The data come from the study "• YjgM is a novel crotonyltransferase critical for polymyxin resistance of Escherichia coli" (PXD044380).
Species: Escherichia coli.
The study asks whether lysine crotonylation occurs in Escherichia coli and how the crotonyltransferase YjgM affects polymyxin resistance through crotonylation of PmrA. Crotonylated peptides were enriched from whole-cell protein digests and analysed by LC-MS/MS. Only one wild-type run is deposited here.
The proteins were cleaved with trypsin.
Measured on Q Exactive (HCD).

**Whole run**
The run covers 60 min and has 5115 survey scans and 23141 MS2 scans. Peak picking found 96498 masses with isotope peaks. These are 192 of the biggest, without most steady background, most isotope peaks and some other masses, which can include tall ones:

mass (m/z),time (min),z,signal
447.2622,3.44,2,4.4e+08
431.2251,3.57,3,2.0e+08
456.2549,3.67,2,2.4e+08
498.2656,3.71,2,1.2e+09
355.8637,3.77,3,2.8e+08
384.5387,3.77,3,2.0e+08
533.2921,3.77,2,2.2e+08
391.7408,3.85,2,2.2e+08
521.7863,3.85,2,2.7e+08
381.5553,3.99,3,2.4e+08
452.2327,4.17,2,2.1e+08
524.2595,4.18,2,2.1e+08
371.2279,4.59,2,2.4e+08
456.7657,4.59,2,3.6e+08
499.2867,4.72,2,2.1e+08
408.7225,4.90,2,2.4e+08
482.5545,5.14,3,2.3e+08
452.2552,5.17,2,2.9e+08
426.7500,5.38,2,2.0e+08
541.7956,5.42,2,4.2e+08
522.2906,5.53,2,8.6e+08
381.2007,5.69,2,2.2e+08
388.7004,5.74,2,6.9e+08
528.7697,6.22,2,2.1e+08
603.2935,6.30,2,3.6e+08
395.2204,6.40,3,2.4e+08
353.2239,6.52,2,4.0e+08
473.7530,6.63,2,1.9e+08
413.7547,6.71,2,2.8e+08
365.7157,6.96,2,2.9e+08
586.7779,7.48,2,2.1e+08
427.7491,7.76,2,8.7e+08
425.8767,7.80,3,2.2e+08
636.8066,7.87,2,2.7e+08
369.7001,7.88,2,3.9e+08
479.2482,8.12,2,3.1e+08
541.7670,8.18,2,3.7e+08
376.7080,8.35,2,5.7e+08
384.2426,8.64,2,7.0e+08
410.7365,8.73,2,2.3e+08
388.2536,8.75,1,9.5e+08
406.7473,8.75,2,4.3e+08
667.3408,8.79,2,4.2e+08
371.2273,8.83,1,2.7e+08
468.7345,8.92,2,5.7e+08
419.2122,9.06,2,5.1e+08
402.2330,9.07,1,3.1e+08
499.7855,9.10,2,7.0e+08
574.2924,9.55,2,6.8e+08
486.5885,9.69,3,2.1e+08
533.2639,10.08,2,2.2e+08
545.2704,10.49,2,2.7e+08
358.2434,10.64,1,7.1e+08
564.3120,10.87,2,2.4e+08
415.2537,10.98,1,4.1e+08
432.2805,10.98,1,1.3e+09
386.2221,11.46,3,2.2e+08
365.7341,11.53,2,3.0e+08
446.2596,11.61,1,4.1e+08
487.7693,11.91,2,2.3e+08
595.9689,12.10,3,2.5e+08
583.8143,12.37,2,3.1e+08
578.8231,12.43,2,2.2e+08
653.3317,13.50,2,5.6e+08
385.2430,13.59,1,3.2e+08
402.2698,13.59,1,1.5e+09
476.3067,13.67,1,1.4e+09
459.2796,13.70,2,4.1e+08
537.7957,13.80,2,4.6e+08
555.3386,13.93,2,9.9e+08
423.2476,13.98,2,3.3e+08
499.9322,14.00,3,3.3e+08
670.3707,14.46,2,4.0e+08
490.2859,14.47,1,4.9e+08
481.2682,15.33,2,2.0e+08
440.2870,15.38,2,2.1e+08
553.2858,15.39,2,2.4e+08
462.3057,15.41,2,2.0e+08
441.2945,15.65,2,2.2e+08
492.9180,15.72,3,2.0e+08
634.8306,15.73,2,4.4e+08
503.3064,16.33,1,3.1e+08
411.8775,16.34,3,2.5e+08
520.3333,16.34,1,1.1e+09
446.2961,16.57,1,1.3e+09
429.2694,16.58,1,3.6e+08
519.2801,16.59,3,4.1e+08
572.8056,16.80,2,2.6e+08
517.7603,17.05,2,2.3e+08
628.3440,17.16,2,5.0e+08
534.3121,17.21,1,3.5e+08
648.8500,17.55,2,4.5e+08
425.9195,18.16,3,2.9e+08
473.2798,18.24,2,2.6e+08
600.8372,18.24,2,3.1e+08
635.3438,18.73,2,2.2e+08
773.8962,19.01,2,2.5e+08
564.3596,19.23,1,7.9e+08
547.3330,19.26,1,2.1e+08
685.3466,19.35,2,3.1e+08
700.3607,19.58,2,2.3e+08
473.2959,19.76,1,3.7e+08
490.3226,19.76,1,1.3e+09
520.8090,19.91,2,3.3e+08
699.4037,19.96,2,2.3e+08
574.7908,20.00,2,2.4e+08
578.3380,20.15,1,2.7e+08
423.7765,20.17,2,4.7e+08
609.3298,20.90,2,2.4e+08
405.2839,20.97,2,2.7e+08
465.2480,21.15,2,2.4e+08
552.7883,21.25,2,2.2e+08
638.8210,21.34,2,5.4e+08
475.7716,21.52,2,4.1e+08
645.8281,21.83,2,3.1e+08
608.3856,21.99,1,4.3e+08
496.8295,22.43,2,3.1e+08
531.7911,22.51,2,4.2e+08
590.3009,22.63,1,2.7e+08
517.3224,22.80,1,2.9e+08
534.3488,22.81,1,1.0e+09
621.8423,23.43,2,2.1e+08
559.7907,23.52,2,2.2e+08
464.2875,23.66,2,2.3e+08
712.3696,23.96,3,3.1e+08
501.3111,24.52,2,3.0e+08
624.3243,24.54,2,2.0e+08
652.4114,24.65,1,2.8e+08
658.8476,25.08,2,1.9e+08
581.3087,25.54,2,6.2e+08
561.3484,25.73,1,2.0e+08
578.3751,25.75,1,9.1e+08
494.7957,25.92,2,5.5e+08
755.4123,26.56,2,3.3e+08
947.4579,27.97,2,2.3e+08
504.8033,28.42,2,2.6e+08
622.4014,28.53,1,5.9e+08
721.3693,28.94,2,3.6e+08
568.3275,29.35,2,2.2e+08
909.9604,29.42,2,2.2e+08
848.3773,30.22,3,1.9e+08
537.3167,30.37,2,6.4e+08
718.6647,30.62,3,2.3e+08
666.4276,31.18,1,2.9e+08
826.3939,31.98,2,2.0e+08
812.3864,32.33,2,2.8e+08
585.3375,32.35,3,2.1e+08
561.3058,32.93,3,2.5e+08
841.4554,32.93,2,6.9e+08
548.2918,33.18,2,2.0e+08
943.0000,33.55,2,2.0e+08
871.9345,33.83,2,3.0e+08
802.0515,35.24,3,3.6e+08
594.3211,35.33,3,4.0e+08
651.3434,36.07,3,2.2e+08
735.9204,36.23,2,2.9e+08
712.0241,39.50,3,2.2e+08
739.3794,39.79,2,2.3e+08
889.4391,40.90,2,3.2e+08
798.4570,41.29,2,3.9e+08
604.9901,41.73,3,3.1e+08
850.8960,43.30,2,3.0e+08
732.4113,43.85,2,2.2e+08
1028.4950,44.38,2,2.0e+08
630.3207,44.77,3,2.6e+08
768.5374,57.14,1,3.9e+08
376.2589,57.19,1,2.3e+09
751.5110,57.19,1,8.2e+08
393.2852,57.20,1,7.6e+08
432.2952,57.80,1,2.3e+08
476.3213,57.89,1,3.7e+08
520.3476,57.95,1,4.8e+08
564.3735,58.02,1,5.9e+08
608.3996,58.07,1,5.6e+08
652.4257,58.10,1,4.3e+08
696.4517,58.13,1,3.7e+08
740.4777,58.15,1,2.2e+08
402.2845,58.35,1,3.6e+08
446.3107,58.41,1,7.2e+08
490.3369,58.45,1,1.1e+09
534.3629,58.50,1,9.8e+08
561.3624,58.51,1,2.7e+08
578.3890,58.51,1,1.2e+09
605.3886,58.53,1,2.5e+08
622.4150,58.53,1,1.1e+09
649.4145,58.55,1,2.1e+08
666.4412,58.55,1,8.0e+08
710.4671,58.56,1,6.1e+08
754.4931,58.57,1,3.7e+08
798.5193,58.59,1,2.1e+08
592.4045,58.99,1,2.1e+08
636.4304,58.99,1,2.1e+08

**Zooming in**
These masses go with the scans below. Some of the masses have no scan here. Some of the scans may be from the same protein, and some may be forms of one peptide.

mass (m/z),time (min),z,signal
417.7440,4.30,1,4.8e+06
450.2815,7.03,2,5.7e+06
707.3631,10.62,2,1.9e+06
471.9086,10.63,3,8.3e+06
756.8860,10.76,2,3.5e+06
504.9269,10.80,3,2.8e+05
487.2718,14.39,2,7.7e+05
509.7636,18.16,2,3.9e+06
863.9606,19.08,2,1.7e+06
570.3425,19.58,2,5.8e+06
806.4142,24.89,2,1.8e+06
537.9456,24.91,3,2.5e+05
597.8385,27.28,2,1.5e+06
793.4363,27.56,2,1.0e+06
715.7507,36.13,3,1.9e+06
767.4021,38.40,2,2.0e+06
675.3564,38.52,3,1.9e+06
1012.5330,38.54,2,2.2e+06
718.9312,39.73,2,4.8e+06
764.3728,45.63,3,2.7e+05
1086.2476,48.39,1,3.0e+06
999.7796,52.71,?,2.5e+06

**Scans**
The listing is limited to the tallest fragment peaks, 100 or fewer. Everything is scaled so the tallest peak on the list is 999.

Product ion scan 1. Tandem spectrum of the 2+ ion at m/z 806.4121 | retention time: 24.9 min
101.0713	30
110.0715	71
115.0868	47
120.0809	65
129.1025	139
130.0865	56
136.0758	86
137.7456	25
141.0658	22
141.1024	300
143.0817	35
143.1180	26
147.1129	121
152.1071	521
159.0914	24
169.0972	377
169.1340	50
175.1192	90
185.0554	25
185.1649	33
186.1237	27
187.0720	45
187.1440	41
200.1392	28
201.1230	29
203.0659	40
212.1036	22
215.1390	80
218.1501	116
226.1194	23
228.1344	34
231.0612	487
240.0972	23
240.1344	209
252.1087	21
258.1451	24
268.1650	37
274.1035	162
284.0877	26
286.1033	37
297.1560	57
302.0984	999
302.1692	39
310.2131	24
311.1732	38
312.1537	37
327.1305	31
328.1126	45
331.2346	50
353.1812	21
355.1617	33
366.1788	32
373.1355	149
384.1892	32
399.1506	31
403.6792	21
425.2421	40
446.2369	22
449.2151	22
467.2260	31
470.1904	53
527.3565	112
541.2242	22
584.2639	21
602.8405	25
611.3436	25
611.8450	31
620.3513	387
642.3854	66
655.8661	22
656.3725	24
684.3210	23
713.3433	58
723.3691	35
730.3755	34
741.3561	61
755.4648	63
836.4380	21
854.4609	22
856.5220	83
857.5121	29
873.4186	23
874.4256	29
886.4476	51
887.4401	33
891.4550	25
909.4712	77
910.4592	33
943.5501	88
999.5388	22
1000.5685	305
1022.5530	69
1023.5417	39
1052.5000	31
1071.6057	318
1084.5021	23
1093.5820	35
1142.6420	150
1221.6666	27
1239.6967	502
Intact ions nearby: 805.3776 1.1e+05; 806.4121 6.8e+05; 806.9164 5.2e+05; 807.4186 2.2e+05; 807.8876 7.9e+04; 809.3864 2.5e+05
Candidate sequences:
  DDAAPAAGSTLDK(cr)IAK - fairly high
Peak annotations:
* 115.09 = internal-AA-CO
* 129.10 = y1-H2O
* 130.09 = y1-NH3
* 141.10 = internal-AP-CO
* 143.08 = internal-AA
* 147.11 = y1
* 169.10 = internal-AP
* 187.07 = internal-DA
* 187.14 = internal-TL-CO
* 200.14 = y2-H2O
* 201.12 = y2-NH3
* 203.07 = a2
* 215.14 = internal-TL
* 218.15 = y2
* 231.06 = b2
* 240.13 = internal-AAP
* 274.10 = a3
* 284.09 = b3-H2O
* 297.16 = internal-PAAG
* 302.10 = b3
* 302.17 = internal-STL
* 310.21 = internal-K(cr)I
* 311.17 = internal-AAPA
* 312.15 = internal-DK(cr)
* 331.23 = y3
* 355.16 = internal-DAAP
* 373.14 = b4
* 384.19 = internal-PAAGS
* 425.24 = internal-LDK(cr)
* 470.19 = b5
* 527.36 = y4
* 541.22 = b6
* 611.34 = y12-H2O²⁺
* 611.85 = y12-H2O²⁺+i
* 620.35 = y12²⁺
* 642.39 = y5
* 655.87 = y13²⁺
* 656.37 = y13²⁺+i
* 755.46 = y6
* 856.52 = y7
* 943.55 = y8
* 1000.57 = y9
* 1071.61 = y10
* 1142.64 = y11
* 1239.70 = y12

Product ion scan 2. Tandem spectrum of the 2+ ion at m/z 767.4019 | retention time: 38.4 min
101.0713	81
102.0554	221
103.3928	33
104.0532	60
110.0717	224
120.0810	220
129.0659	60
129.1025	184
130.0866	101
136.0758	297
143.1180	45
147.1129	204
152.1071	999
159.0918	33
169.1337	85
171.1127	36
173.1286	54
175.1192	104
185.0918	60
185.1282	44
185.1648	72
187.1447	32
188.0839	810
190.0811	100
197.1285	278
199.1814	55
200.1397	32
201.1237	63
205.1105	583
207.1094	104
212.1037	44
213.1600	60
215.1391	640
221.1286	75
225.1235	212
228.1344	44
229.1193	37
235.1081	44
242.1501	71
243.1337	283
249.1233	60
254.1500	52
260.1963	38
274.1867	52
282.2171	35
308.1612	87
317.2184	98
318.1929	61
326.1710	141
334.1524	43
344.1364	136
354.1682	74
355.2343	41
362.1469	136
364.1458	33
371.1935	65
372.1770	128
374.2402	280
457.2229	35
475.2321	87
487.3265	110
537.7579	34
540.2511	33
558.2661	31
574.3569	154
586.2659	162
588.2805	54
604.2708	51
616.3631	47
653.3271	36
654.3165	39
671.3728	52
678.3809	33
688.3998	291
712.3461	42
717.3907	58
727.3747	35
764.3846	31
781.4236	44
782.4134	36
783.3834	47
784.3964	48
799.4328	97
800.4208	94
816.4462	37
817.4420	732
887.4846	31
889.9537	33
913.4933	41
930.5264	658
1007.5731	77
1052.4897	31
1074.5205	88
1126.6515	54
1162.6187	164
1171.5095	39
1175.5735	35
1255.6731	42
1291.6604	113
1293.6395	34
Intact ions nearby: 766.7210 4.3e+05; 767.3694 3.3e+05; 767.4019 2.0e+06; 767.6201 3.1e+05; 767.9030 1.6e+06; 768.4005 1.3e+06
Candidate sequences: none found

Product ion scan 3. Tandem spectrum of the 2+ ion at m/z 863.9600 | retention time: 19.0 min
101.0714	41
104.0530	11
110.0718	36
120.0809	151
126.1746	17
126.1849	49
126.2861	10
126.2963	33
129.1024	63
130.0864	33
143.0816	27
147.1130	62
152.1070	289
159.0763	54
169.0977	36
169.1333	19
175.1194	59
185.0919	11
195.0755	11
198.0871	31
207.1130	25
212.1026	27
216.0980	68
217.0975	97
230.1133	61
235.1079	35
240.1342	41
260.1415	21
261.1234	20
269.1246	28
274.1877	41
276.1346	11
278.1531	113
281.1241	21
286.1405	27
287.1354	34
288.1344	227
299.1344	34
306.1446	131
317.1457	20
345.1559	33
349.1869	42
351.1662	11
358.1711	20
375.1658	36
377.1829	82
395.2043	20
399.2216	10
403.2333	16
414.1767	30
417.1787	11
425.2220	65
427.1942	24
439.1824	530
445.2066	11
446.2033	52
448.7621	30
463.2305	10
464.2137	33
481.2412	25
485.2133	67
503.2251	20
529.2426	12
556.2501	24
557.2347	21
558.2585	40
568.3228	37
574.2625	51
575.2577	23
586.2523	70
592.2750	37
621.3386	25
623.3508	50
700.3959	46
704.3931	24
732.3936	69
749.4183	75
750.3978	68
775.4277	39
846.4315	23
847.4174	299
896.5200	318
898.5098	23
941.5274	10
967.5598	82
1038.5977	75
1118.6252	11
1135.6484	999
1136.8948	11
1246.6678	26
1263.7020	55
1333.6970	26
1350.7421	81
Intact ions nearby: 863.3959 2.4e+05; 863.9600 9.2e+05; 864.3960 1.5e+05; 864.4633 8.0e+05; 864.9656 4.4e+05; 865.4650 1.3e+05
Candidate sequences:
  FSAASQPAAPVTK(cr)EVR - high
Peak annotations:
* 101.07 = Imm-Q
* 120.08 = Imm-F
* 143.08 = internal-AA
* 159.08 = internal-SA
* 169.10 = internal-PA
* 175.12 = y1
* 198.09 = internal-SQ-H2O
* 207.11 = a2
* 212.10 = internal-SAA-H2O
* 216.10 = internal-SQ
* 217.10 = b2-H2O
* 230.11 = internal-SAA
* 235.11 = b2
* 240.13 = internal-PAA
* 269.12 = internal-ASQ-H2O
* 274.19 = y2
* 278.15 = a3
* 287.14 = internal-ASQ
* 288.13 = b3-H2O
* 306.14 = b3
* 317.15 = internal-SAAS
* 349.19 = a4
* 358.17 = internal-AASQ
* 377.18 = b4
* 403.23 = y3
* 446.20 = b5-H2O
* 464.21 = b5
* 568.32 = y10²⁺
* 574.26 = b6-H2O
* 592.28 = b6
* 623.35 = y11-H2O²⁺
* 700.40 = y5
* 896.52 = y7
* 967.56 = y8
* 1038.60 = y9
* 1118.63 = y10-NH3
* 1135.65 = y10
* 1246.67 = y11-NH3
* 1263.70 = y11
* 1333.70 = y12-NH3
* 1350.74 = y12

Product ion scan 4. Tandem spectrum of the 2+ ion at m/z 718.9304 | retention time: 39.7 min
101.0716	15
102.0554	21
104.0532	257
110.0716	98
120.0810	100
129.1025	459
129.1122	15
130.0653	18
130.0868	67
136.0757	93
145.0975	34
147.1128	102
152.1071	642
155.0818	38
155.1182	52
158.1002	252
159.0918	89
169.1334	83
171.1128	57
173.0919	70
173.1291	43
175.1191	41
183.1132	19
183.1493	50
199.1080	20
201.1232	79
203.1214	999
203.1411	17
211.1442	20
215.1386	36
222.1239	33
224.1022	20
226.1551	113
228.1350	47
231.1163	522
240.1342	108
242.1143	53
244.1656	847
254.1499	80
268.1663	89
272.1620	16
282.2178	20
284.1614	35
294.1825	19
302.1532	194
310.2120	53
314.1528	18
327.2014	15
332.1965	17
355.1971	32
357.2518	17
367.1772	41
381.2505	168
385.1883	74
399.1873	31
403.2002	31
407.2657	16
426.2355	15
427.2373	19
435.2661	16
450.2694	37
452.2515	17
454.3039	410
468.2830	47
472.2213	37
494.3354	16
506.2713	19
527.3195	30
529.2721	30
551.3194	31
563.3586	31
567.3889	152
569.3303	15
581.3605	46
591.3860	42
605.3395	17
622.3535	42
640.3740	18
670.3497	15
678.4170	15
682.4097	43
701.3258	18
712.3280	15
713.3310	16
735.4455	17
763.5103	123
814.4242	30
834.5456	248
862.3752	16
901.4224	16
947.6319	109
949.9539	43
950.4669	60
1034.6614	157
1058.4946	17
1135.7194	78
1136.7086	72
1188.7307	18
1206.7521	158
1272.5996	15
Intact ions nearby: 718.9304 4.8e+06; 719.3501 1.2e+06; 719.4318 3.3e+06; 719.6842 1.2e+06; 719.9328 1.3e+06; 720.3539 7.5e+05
Candidate sequences: unassigned

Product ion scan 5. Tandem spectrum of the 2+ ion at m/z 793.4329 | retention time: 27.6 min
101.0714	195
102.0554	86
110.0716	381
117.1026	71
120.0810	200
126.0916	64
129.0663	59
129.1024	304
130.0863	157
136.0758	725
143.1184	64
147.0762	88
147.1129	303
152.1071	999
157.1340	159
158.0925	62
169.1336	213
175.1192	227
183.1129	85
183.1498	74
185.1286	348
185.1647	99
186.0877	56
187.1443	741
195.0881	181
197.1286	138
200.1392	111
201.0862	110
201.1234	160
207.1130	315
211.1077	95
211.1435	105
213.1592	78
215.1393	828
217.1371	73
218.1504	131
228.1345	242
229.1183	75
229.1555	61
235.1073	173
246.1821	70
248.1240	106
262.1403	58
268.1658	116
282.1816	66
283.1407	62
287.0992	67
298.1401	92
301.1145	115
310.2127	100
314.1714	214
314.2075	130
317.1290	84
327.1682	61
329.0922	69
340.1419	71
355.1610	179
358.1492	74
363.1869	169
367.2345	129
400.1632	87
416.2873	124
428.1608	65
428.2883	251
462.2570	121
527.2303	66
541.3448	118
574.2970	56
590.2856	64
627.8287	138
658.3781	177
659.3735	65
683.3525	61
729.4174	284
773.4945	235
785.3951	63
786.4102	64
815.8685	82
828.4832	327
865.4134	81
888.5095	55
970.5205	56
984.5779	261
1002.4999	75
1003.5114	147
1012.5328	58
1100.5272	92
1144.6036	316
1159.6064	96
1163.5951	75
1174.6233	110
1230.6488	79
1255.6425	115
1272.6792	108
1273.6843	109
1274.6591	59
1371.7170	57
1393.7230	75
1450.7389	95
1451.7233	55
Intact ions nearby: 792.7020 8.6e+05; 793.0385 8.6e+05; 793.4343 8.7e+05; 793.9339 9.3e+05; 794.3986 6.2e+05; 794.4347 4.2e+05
Candidate sequences:
  TLVQC(cam)GVVAK(cr)VTDK - high
Peak annotations:
* 101.07 = Imm-Q
* 129.10 = y1-H2O
* 130.09 = y1-NH3
* 147.11 = y1
* 187.14 = a2
* 197.13 = b2-H2O
* 215.14 = b2
* 262.14 = y2
* 314.21 = b3
* 317.13 = internal-C(cam)GV
* 363.19 = y3
* 367.23 = internal-VAK(cr)
* 462.26 = y4
* 627.83 = y11-H2O²⁺
* 658.38 = y5
* 729.42 = y6
* 828.48 = y7
* 984.58 = y9
* 1144.60 = y10
* 1255.64 = y11-NH3

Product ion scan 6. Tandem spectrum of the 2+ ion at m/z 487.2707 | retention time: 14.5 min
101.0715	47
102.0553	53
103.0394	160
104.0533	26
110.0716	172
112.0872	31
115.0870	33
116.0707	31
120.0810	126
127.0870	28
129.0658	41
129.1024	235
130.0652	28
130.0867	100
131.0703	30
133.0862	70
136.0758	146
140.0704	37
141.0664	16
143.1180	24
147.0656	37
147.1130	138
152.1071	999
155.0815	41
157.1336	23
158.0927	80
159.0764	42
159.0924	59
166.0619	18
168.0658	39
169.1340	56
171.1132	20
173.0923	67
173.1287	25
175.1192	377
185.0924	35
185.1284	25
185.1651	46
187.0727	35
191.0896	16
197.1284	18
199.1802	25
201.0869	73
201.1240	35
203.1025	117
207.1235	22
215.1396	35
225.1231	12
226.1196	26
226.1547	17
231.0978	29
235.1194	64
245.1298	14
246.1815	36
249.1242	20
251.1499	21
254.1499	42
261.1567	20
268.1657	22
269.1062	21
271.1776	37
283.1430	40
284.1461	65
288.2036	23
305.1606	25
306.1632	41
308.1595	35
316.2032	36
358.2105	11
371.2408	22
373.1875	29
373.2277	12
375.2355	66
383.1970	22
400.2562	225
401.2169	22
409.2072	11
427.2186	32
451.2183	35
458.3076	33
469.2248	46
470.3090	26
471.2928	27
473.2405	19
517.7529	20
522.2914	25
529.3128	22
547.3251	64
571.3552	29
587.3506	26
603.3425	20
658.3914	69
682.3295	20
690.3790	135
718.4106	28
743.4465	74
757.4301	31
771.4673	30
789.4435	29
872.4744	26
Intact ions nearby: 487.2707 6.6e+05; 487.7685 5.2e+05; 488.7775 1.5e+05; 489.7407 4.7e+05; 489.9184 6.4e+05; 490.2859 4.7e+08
Candidate sequences:
  TEK(cr)FPGVK - high
Peak annotations:
* 102.06 = Imm-E
* 120.08 = Imm-F
* 129.10 = y1-H2O
* 130.09 = y1-NH3
* 147.11 = y1
* 203.10 = a2
* 231.10 = b2
* 246.18 = y2
* 400.26 = y4
* 409.21 = b3-H2O
* 427.22 = b3
* 547.33 = y5
* 743.45 = y6

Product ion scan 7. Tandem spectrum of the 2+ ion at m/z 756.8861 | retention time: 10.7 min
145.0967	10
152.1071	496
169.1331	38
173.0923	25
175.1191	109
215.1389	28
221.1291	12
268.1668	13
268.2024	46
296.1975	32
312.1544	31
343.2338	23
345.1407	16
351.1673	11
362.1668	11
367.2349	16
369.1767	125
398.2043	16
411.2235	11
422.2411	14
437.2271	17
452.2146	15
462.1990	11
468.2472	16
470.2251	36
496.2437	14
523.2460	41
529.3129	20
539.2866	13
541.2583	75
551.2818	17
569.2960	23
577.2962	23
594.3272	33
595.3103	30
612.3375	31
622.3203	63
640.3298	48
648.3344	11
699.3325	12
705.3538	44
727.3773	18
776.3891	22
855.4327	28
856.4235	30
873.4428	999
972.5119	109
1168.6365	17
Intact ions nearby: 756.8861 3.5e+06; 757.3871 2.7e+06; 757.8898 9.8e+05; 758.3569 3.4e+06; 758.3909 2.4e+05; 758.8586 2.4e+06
Candidate sequences:
  ATGDK(cr)VPAGATSVDR - high
Peak annotations:
* 145.10 = a2
* 173.09 = b2
* 175.12 = y1
* 268.17 = internal-VPA
* 268.20 = internal-K(cr)V-CO
* 296.20 = internal-K(cr)V
* 312.15 = internal-DK(cr)
* 345.14 = b4
* 369.18 = internal-GDK(cr)
* 398.20 = internal-PAGAT
* 411.22 = internal-DK(cr)V
* 437.23 = y9²⁺
* 468.25 = internal-GDK(cr)V
* 470.23 = internal-TGDK(cr)
* 523.25 = b5-H2O
* 541.26 = b5
* 577.30 = y5
* 612.34 = a6
* 622.32 = b6-H2O
* 640.33 = b6
* 648.33 = y6
* 705.35 = y7
* 776.39 = y8
* 855.43 = y9-H2O
* 856.42 = y9-NH3
* 873.44 = y9
* 972.51 = y10
* 1168.64 = y11

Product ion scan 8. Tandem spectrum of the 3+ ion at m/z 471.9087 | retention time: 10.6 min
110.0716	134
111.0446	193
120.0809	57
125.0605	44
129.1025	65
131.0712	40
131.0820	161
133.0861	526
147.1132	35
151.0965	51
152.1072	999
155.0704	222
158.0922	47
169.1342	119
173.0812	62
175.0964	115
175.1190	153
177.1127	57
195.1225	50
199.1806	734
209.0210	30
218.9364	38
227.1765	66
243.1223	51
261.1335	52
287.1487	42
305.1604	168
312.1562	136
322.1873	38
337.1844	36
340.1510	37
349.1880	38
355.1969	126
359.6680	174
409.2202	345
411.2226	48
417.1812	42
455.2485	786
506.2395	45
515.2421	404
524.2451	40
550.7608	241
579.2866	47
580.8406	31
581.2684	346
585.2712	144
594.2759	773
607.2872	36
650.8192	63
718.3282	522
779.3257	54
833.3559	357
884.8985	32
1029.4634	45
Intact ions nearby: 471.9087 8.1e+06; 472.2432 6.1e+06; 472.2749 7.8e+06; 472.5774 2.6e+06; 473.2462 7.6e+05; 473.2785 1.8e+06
Candidate sequences:
  IISAK(cr)DHGDSFR - high
Peak annotations:
* 110.07 = Imm-H
* 120.08 = Imm-F
* 158.09 = y1-NH3
* 175.12 = y1
* 199.18 = a2
* 227.18 = b2
* 305.16 = y2-NH3
* 312.16 = internal-K(cr)D
* 322.19 = y2
* 355.20 = internal-SAK(cr)
* 359.67 = y6²⁺
* 409.22 = y3
* 417.18 = y7²⁺
* 506.24 = y4-H2O
* 515.24 = y8²⁺
* 524.25 = y4
* 550.76 = y9²⁺
* 581.27 = y5
* 585.27 = y10-H2O²⁺
* 594.28 = y10²⁺
* 650.82 = y11²⁺
* 718.33 = y6
* 833.36 = y7

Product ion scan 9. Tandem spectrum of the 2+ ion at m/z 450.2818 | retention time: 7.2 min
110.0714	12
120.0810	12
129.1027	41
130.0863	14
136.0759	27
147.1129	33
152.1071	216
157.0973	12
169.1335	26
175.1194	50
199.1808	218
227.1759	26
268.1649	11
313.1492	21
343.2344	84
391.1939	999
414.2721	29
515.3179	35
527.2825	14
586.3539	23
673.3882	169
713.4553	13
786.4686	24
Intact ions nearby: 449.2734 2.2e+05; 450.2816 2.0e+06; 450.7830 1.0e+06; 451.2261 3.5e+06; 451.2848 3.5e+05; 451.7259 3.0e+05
Candidate sequences:
  IISATAK(cr)K - high
Peak annotations:
* 129.10 = y1-H2O
* 130.09 = y1-NH3
* 147.11 = y1
* 199.18 = a2
* 227.18 = b2
* 343.23 = y2
* 414.27 = y3
* 515.32 = y4
* 586.35 = y5
* 673.39 = y6
* 786.47 = y7

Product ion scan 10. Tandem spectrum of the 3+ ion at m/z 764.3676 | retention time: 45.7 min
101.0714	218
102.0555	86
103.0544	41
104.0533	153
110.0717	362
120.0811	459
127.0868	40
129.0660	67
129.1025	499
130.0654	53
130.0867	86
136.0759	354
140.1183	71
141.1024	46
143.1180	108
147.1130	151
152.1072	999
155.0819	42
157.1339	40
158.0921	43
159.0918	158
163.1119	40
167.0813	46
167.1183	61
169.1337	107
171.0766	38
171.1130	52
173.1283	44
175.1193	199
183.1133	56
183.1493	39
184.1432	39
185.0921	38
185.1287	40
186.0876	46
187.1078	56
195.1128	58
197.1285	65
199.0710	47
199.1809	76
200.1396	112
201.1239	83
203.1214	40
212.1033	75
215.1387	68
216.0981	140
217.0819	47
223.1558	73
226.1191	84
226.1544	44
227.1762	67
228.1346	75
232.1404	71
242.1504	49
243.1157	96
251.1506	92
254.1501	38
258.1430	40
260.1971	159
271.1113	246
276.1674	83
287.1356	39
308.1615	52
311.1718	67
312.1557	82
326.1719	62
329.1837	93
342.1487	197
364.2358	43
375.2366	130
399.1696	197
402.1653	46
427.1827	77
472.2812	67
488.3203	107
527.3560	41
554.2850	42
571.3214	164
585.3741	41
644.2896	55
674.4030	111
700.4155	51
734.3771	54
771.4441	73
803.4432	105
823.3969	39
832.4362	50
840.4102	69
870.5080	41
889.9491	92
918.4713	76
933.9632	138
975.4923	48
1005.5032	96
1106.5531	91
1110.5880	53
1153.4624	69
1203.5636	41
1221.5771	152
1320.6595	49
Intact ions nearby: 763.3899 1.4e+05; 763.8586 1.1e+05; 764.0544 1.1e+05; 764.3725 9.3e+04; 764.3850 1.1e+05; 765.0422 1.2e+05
Candidate sequences:
  TNADLEK(cr)MVDTSDEWIVTR - high
Peak annotations:
* 102.06 = Imm-E
* 104.05 = Imm-M
* 158.09 = y1-NH3
* 159.09 = Imm-W
* 175.12 = y1
* 199.07 = b2-NH3
* 216.10 = b2
* 276.17 = y2
* 287.14 = b3
* 375.24 = y3
* 402.17 = b4
* 488.32 = y4
* 554.29 = internal-DLEK(cr)
* 644.29 = b6
* 674.40 = y5
* 803.44 = y6
* 840.41 = b7
* 918.47 = y7
* 1005.50 = y8
* 1106.55 = y9
* 1203.56 = y10-H2O
* 1221.58 = y10

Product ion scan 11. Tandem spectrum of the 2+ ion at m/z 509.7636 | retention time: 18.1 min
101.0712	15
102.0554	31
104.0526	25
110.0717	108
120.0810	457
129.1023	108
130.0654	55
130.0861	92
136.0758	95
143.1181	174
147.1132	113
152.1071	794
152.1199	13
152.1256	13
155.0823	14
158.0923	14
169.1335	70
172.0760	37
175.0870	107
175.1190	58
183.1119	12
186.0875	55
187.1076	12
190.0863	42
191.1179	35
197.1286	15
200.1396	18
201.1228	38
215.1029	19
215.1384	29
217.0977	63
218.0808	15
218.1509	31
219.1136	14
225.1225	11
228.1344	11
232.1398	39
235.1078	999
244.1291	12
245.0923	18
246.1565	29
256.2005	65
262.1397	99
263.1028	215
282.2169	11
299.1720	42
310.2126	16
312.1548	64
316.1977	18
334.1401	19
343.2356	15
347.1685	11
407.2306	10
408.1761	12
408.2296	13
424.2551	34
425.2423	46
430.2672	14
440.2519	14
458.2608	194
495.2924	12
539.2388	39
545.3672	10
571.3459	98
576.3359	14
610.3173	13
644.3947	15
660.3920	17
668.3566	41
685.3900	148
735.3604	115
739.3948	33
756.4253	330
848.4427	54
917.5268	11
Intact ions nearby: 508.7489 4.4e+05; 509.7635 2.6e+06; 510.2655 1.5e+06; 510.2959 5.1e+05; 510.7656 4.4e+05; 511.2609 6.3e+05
Candidate sequences:
  DFANLK(cr)DK - high
Peak annotations:
* 120.08 = Imm-F
* 129.10 = y1-H2O
* 130.09 = y1-NH3
* 147.11 = y1
* 158.09 = internal-AN-CO
* 186.09 = internal-AN
* 191.12 = internal-FA-CO
* 200.14 = internal-NL-CO
* 219.11 = internal-FA
* 228.13 = internal-NL
* 235.11 = a2
* 244.13 = y2-H2O
* 245.09 = b2-H2O
* 262.14 = y2
* 263.10 = b2
* 282.22 = internal-LK(cr)-CO
* 299.17 = internal-ANL
* 310.21 = internal-LK(cr)
* 312.15 = internal-K(cr)D
* 334.14 = b3
* 424.26 = internal-NLK(cr)
* 425.24 = internal-LK(cr)D
* 440.25 = y3-H2O
* 458.26 = y3
* 495.29 = internal-ANLK(cr)
* 571.35 = y4
* 668.36 = y5-NH3
* 685.39 = y5
* 739.39 = y6-NH3
* 756.43 = y6

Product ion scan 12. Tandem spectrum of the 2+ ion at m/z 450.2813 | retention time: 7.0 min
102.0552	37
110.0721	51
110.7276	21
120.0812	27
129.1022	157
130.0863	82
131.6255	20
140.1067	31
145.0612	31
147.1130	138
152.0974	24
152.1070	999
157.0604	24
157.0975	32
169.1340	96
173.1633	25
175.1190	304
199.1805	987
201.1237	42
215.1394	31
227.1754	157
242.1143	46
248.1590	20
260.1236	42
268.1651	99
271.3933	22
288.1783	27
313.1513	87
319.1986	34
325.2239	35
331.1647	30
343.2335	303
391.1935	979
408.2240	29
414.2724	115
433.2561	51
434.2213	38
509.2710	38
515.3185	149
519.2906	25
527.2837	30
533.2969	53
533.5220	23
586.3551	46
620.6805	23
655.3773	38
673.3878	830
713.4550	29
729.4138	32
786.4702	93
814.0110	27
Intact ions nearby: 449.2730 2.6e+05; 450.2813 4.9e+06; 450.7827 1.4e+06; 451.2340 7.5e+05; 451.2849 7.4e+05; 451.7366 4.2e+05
Same precursor as scan 9 and at about the same time. Shared peaks include that scan's b2, y1, y2, y3, y4, y5, y6 and y7.
Candidate sequences:
  IISATAK(cr)K - high
Peak annotations:
* 129.10 = y1-H2O
* 130.09 = y1-NH3
* 147.11 = y1
* 199.18 = a2
* 201.12 = internal-IS
* 227.18 = b2
* 242.11 = internal-SAT-H2O
* 260.12 = internal-SAT
* 268.17 = internal-AK(cr)
* 325.22 = y2-H2O
* 343.23 = y2
* 414.27 = y3
* 515.32 = y4
* 586.36 = y5
* 655.38 = y6-H2O
* 673.39 = y6
* 786.47 = y7

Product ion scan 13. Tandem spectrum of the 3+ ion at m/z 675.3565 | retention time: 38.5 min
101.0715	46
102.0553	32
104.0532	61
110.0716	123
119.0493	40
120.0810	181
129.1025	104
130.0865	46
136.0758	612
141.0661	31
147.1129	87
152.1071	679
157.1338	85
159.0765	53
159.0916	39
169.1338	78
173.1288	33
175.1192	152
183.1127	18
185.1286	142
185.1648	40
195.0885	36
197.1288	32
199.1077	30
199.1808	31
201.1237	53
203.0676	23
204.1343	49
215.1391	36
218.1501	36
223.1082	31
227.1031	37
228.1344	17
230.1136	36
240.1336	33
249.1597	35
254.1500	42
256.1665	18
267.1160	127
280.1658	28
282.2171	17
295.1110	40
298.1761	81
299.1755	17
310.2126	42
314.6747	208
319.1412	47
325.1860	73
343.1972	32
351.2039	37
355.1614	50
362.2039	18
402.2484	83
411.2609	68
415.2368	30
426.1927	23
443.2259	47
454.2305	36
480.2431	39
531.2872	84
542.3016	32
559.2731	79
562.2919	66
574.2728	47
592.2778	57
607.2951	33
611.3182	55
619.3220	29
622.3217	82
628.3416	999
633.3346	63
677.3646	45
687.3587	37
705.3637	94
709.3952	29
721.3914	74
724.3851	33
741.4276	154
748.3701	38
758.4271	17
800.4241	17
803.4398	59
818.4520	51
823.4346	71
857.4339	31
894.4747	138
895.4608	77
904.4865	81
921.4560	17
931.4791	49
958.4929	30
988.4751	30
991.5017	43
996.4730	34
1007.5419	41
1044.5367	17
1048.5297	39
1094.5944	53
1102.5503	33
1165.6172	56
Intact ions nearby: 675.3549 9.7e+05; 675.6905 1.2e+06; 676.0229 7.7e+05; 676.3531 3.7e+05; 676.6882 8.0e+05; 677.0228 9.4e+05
Candidate sequences:
  MYTK(cr)IIGTGSYLPEQVR - high
Peak annotations:
* 101.07 = Imm-Q
* 102.06 = Imm-E
* 104.05 = Imm-M
* 136.08 = Imm-Y
* 141.07 = internal-GT-H2O
* 159.08 = internal-GT
* 175.12 = y1
* 199.11 = internal-PE-CO
* 227.10 = internal-PE
* 228.13 = internal-QV
* 267.12 = a2
* 280.17 = internal-TK(cr)-H2O
* 282.22 = internal-K(cr)I-CO
* 295.11 = b2
* 298.18 = internal-TK(cr)
* 310.21 = internal-K(cr)I
* 314.67 = y5²⁺
* 355.16 = internal-PEQ
* 402.25 = y3
* 411.26 = internal-TK(cr)I
* 454.23 = internal-PEQV
* 480.24 = b8-NH3²⁺
* 531.29 = y4
* 574.27 = b4-H2O
* 592.28 = b4
* 611.32 = y5-NH3
* 628.34 = y5
* 677.36 = a5
* 687.36 = b5-H2O
* 705.36 = b5
* 741.43 = y6
* 818.45 = b6
* 904.49 = y7
* 958.49 = b8-H2O
* 1048.53 = y9
* 1102.55 = b10-H2O

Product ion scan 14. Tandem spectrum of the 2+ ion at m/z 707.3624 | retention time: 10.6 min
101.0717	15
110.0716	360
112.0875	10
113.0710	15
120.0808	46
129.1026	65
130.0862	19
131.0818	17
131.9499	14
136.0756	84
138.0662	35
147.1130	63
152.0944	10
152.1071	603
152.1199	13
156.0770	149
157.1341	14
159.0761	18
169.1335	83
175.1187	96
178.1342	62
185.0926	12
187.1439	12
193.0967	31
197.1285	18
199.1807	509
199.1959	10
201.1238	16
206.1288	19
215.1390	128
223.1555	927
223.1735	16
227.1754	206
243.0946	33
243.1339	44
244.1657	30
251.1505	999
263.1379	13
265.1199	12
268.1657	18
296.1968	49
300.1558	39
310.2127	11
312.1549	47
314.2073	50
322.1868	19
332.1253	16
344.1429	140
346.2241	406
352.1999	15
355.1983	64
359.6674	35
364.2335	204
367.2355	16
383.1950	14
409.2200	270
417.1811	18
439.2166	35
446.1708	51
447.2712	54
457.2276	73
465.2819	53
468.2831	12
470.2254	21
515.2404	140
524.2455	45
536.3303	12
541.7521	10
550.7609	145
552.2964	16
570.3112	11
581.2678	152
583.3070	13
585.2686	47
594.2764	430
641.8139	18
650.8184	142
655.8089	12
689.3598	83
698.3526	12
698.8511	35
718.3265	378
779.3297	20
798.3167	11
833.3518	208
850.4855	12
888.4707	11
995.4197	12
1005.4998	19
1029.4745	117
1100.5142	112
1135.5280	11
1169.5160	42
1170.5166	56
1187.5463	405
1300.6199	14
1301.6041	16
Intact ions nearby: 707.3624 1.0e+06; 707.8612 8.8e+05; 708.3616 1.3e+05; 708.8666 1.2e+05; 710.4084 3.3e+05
The same neutral mass as scan 8, at another charge and at about the same time. Recurring here: that scan's y6, y6²⁺, y7, y7²⁺, y8²⁺, y9²⁺, y10²⁺ and y11²⁺.
Candidate sequences:
  IISAK(cr)DHGDSFR - high
Peak annotations:
* 110.07 = Imm-H
* 112.09 = Imm-R-NH3
* 120.08 = Imm-F
* 131.08 = internal-SA-CO
* 159.08 = internal-SA
* 175.12 = y1
* 199.18 = a2
* 201.12 = internal-IS
* 227.18 = b2
* 268.17 = internal-AK(cr)
* 296.20 = b3-H2O
* 312.15 = internal-K(cr)D
* 314.21 = b3
* 322.19 = y2
* 355.20 = internal-SAK(cr)
* 359.67 = y6²⁺
* 367.24 = b4-H2O
* 383.20 = internal-AK(cr)D
* 409.22 = y3
* 417.18 = y7²⁺
* 468.28 = internal-ISAK(cr)
* 470.23 = internal-SAK(cr)D
* 515.24 = y8²⁺
* 524.25 = y4
* 541.75 = y9-H2O²⁺
* 550.76 = y9²⁺
* 581.27 = y5
* 585.27 = y10-H2O²⁺
* 594.28 = y10²⁺
* 641.81 = y11-H2O²⁺
* 650.82 = y11²⁺
* 698.35 = p-H2O²⁺
* 698.85 = p-NH3²⁺
* 718.33 = y6
* 833.35 = y7
* 1005.50 = b9
* 1029.47 = y8
* 1100.51 = y9
* 1170.52 = y10-NH3
* 1187.55 = y10
* 1300.62 = y11

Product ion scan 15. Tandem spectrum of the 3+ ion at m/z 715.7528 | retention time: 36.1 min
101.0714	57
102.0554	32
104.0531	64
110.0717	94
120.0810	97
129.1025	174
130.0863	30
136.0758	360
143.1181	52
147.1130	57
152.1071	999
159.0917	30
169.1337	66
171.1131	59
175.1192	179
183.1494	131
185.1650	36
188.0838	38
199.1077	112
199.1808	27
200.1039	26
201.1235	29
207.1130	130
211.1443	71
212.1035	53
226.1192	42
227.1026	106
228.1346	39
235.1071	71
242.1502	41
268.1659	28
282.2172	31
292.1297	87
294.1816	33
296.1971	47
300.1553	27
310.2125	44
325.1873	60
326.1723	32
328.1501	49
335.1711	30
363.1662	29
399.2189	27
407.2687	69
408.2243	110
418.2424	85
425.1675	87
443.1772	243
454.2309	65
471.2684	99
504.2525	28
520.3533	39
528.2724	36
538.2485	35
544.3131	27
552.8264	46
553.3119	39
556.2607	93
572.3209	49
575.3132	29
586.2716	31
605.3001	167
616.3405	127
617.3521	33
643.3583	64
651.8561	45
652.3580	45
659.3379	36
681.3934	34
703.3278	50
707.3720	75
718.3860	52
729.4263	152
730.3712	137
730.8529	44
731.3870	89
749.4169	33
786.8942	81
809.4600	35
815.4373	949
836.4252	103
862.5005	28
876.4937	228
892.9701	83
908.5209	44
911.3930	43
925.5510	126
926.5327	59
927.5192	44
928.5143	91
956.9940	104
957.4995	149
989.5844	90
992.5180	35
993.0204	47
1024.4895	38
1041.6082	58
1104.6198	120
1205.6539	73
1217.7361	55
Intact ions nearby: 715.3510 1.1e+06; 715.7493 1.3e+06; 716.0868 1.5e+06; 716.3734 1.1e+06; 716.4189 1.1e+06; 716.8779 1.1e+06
Candidate sequences:
  LNKPDLQVK(cr)LIPITSQNR - high
Peak annotations:
* 101.07 = Imm-Q
* 175.12 = y1
* 228.13 = b2
* 326.17 = internal-PDL
* 399.22 = y7-H2O²⁺
* 408.22 = y7²⁺
* 454.23 = internal-PDLQ
* 504.25 = y4
* 520.35 = internal-K(cr)LIP
* 544.31 = b9-NH3²⁺
* 552.83 = b9²⁺
* 605.30 = y5
* 681.39 = b6
* 718.39 = y6
* 749.42 = internal-PDLQVK(cr)
* 809.46 = b7
* 815.44 = y7
* 908.52 = b8
* 928.51 = y8
* 1041.61 = y9
* 1217.74 = b10

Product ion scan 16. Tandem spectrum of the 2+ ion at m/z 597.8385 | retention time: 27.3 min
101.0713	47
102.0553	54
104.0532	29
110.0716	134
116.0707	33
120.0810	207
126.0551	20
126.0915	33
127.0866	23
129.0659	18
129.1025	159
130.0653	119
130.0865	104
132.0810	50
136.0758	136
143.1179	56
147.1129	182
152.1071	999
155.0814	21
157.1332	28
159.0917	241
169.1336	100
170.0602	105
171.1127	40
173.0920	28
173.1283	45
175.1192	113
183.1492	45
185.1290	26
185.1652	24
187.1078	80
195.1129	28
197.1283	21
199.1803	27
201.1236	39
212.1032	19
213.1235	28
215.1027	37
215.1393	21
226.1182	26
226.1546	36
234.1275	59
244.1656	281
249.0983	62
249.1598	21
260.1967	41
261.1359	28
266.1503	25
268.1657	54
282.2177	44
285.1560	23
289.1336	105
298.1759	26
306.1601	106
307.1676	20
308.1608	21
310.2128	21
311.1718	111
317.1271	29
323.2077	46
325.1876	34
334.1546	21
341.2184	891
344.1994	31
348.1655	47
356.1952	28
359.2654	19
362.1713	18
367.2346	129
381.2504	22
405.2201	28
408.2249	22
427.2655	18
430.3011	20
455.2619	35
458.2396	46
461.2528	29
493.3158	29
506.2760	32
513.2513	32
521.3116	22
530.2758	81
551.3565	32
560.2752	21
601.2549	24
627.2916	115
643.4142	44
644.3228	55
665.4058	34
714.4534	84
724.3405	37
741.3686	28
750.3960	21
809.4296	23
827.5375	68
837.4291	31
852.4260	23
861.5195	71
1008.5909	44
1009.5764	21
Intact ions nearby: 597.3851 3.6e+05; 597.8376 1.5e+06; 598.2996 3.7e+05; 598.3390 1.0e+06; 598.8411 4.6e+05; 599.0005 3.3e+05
Candidate sequences:
  WFK(cr)NPIPPK - high
Peak annotations:
* 120.08 = Imm-F
* 129.10 = y1-H2O
* 130.09 = y1-NH3
* 147.11 = y1
* 159.09 = Imm-W
* 226.15 = y2-H2O
* 244.17 = y2
* 306.16 = a2
* 323.21 = y3-H2O
* 325.19 = internal-NPI
* 334.15 = b2
* 341.22 = y3
* 408.22 = internal-K(cr)NP
* 458.24 = internal-FK(cr)N
* 513.25 = b3-NH3
* 521.31 = internal-K(cr)NPI
* 530.28 = b3
* 551.36 = y5
* 627.29 = b4-NH3
* 644.32 = b4
* 724.34 = b5-NH3
* 741.37 = b5
* 837.43 = b6-NH3
* 861.52 = y7
* 1008.59 = y8

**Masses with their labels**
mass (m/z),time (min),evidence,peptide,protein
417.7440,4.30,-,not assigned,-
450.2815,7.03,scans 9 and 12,IISATAK(cr)K,fabH
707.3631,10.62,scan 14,IISAK(cr)DHGDSFR,gltI
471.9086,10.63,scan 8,IISAK(cr)DHGDSFR,gltI
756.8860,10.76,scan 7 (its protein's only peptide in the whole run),ATGDK(cr)VPAGATSVDR,zntA (rests on one peptide)
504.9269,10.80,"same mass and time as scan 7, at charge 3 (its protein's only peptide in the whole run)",ATGDK(cr)VPAGATSVDR,zntA (rests on one peptide)
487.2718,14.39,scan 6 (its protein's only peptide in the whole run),TEK(cr)FPGVK,yfeD (rests on one peptide)
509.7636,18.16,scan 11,DFANLK(cr)DK,gltI
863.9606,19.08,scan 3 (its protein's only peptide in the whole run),FSAASQPAAPVTK(cr)EVR,seqA (rests on one peptide)
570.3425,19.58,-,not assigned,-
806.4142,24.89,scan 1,DDAAPAAGSTLDK(cr)IAK,gltI
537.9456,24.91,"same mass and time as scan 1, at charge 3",DDAAPAAGSTLDK(cr)IAK,gltI
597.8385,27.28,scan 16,WFK(cr)NPIPPK,gltI
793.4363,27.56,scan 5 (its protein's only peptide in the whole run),TLVQC(cam)GVVAK(cr)VTDK,fucO (rests on one peptide)
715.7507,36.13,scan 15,LNKPDLQVK(cr)LIPITSQNR,gltI
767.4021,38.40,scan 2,not assigned,-
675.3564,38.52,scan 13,MYTK(cr)IIGTGSYLPEQVR,fabH
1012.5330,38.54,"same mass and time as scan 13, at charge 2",MYTK(cr)IIGTGSYLPEQVR,fabH
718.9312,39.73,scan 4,not assigned,-
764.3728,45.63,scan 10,TNADLEK(cr)MVDTSDEWIVTR,fabH
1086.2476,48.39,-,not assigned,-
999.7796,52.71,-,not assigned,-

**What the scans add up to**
- Scans 1, 8, 11, 14, 15 and 16: 5 peptides of Glutamate/aspartate import solute-binding protein (gltI, P37902). These scans cover residues 23-38, 81-98, 147-154, 181-192 and 269-277 of its 302 residues.
- Scans 9, 10, 12 and 13: 3 peptides of Beta-ketoacyl-[acyl-carrier-protein] synthase III (fabH, P0A6R2). These scans cover residues 1-36 and 250-257 of its 317 residues.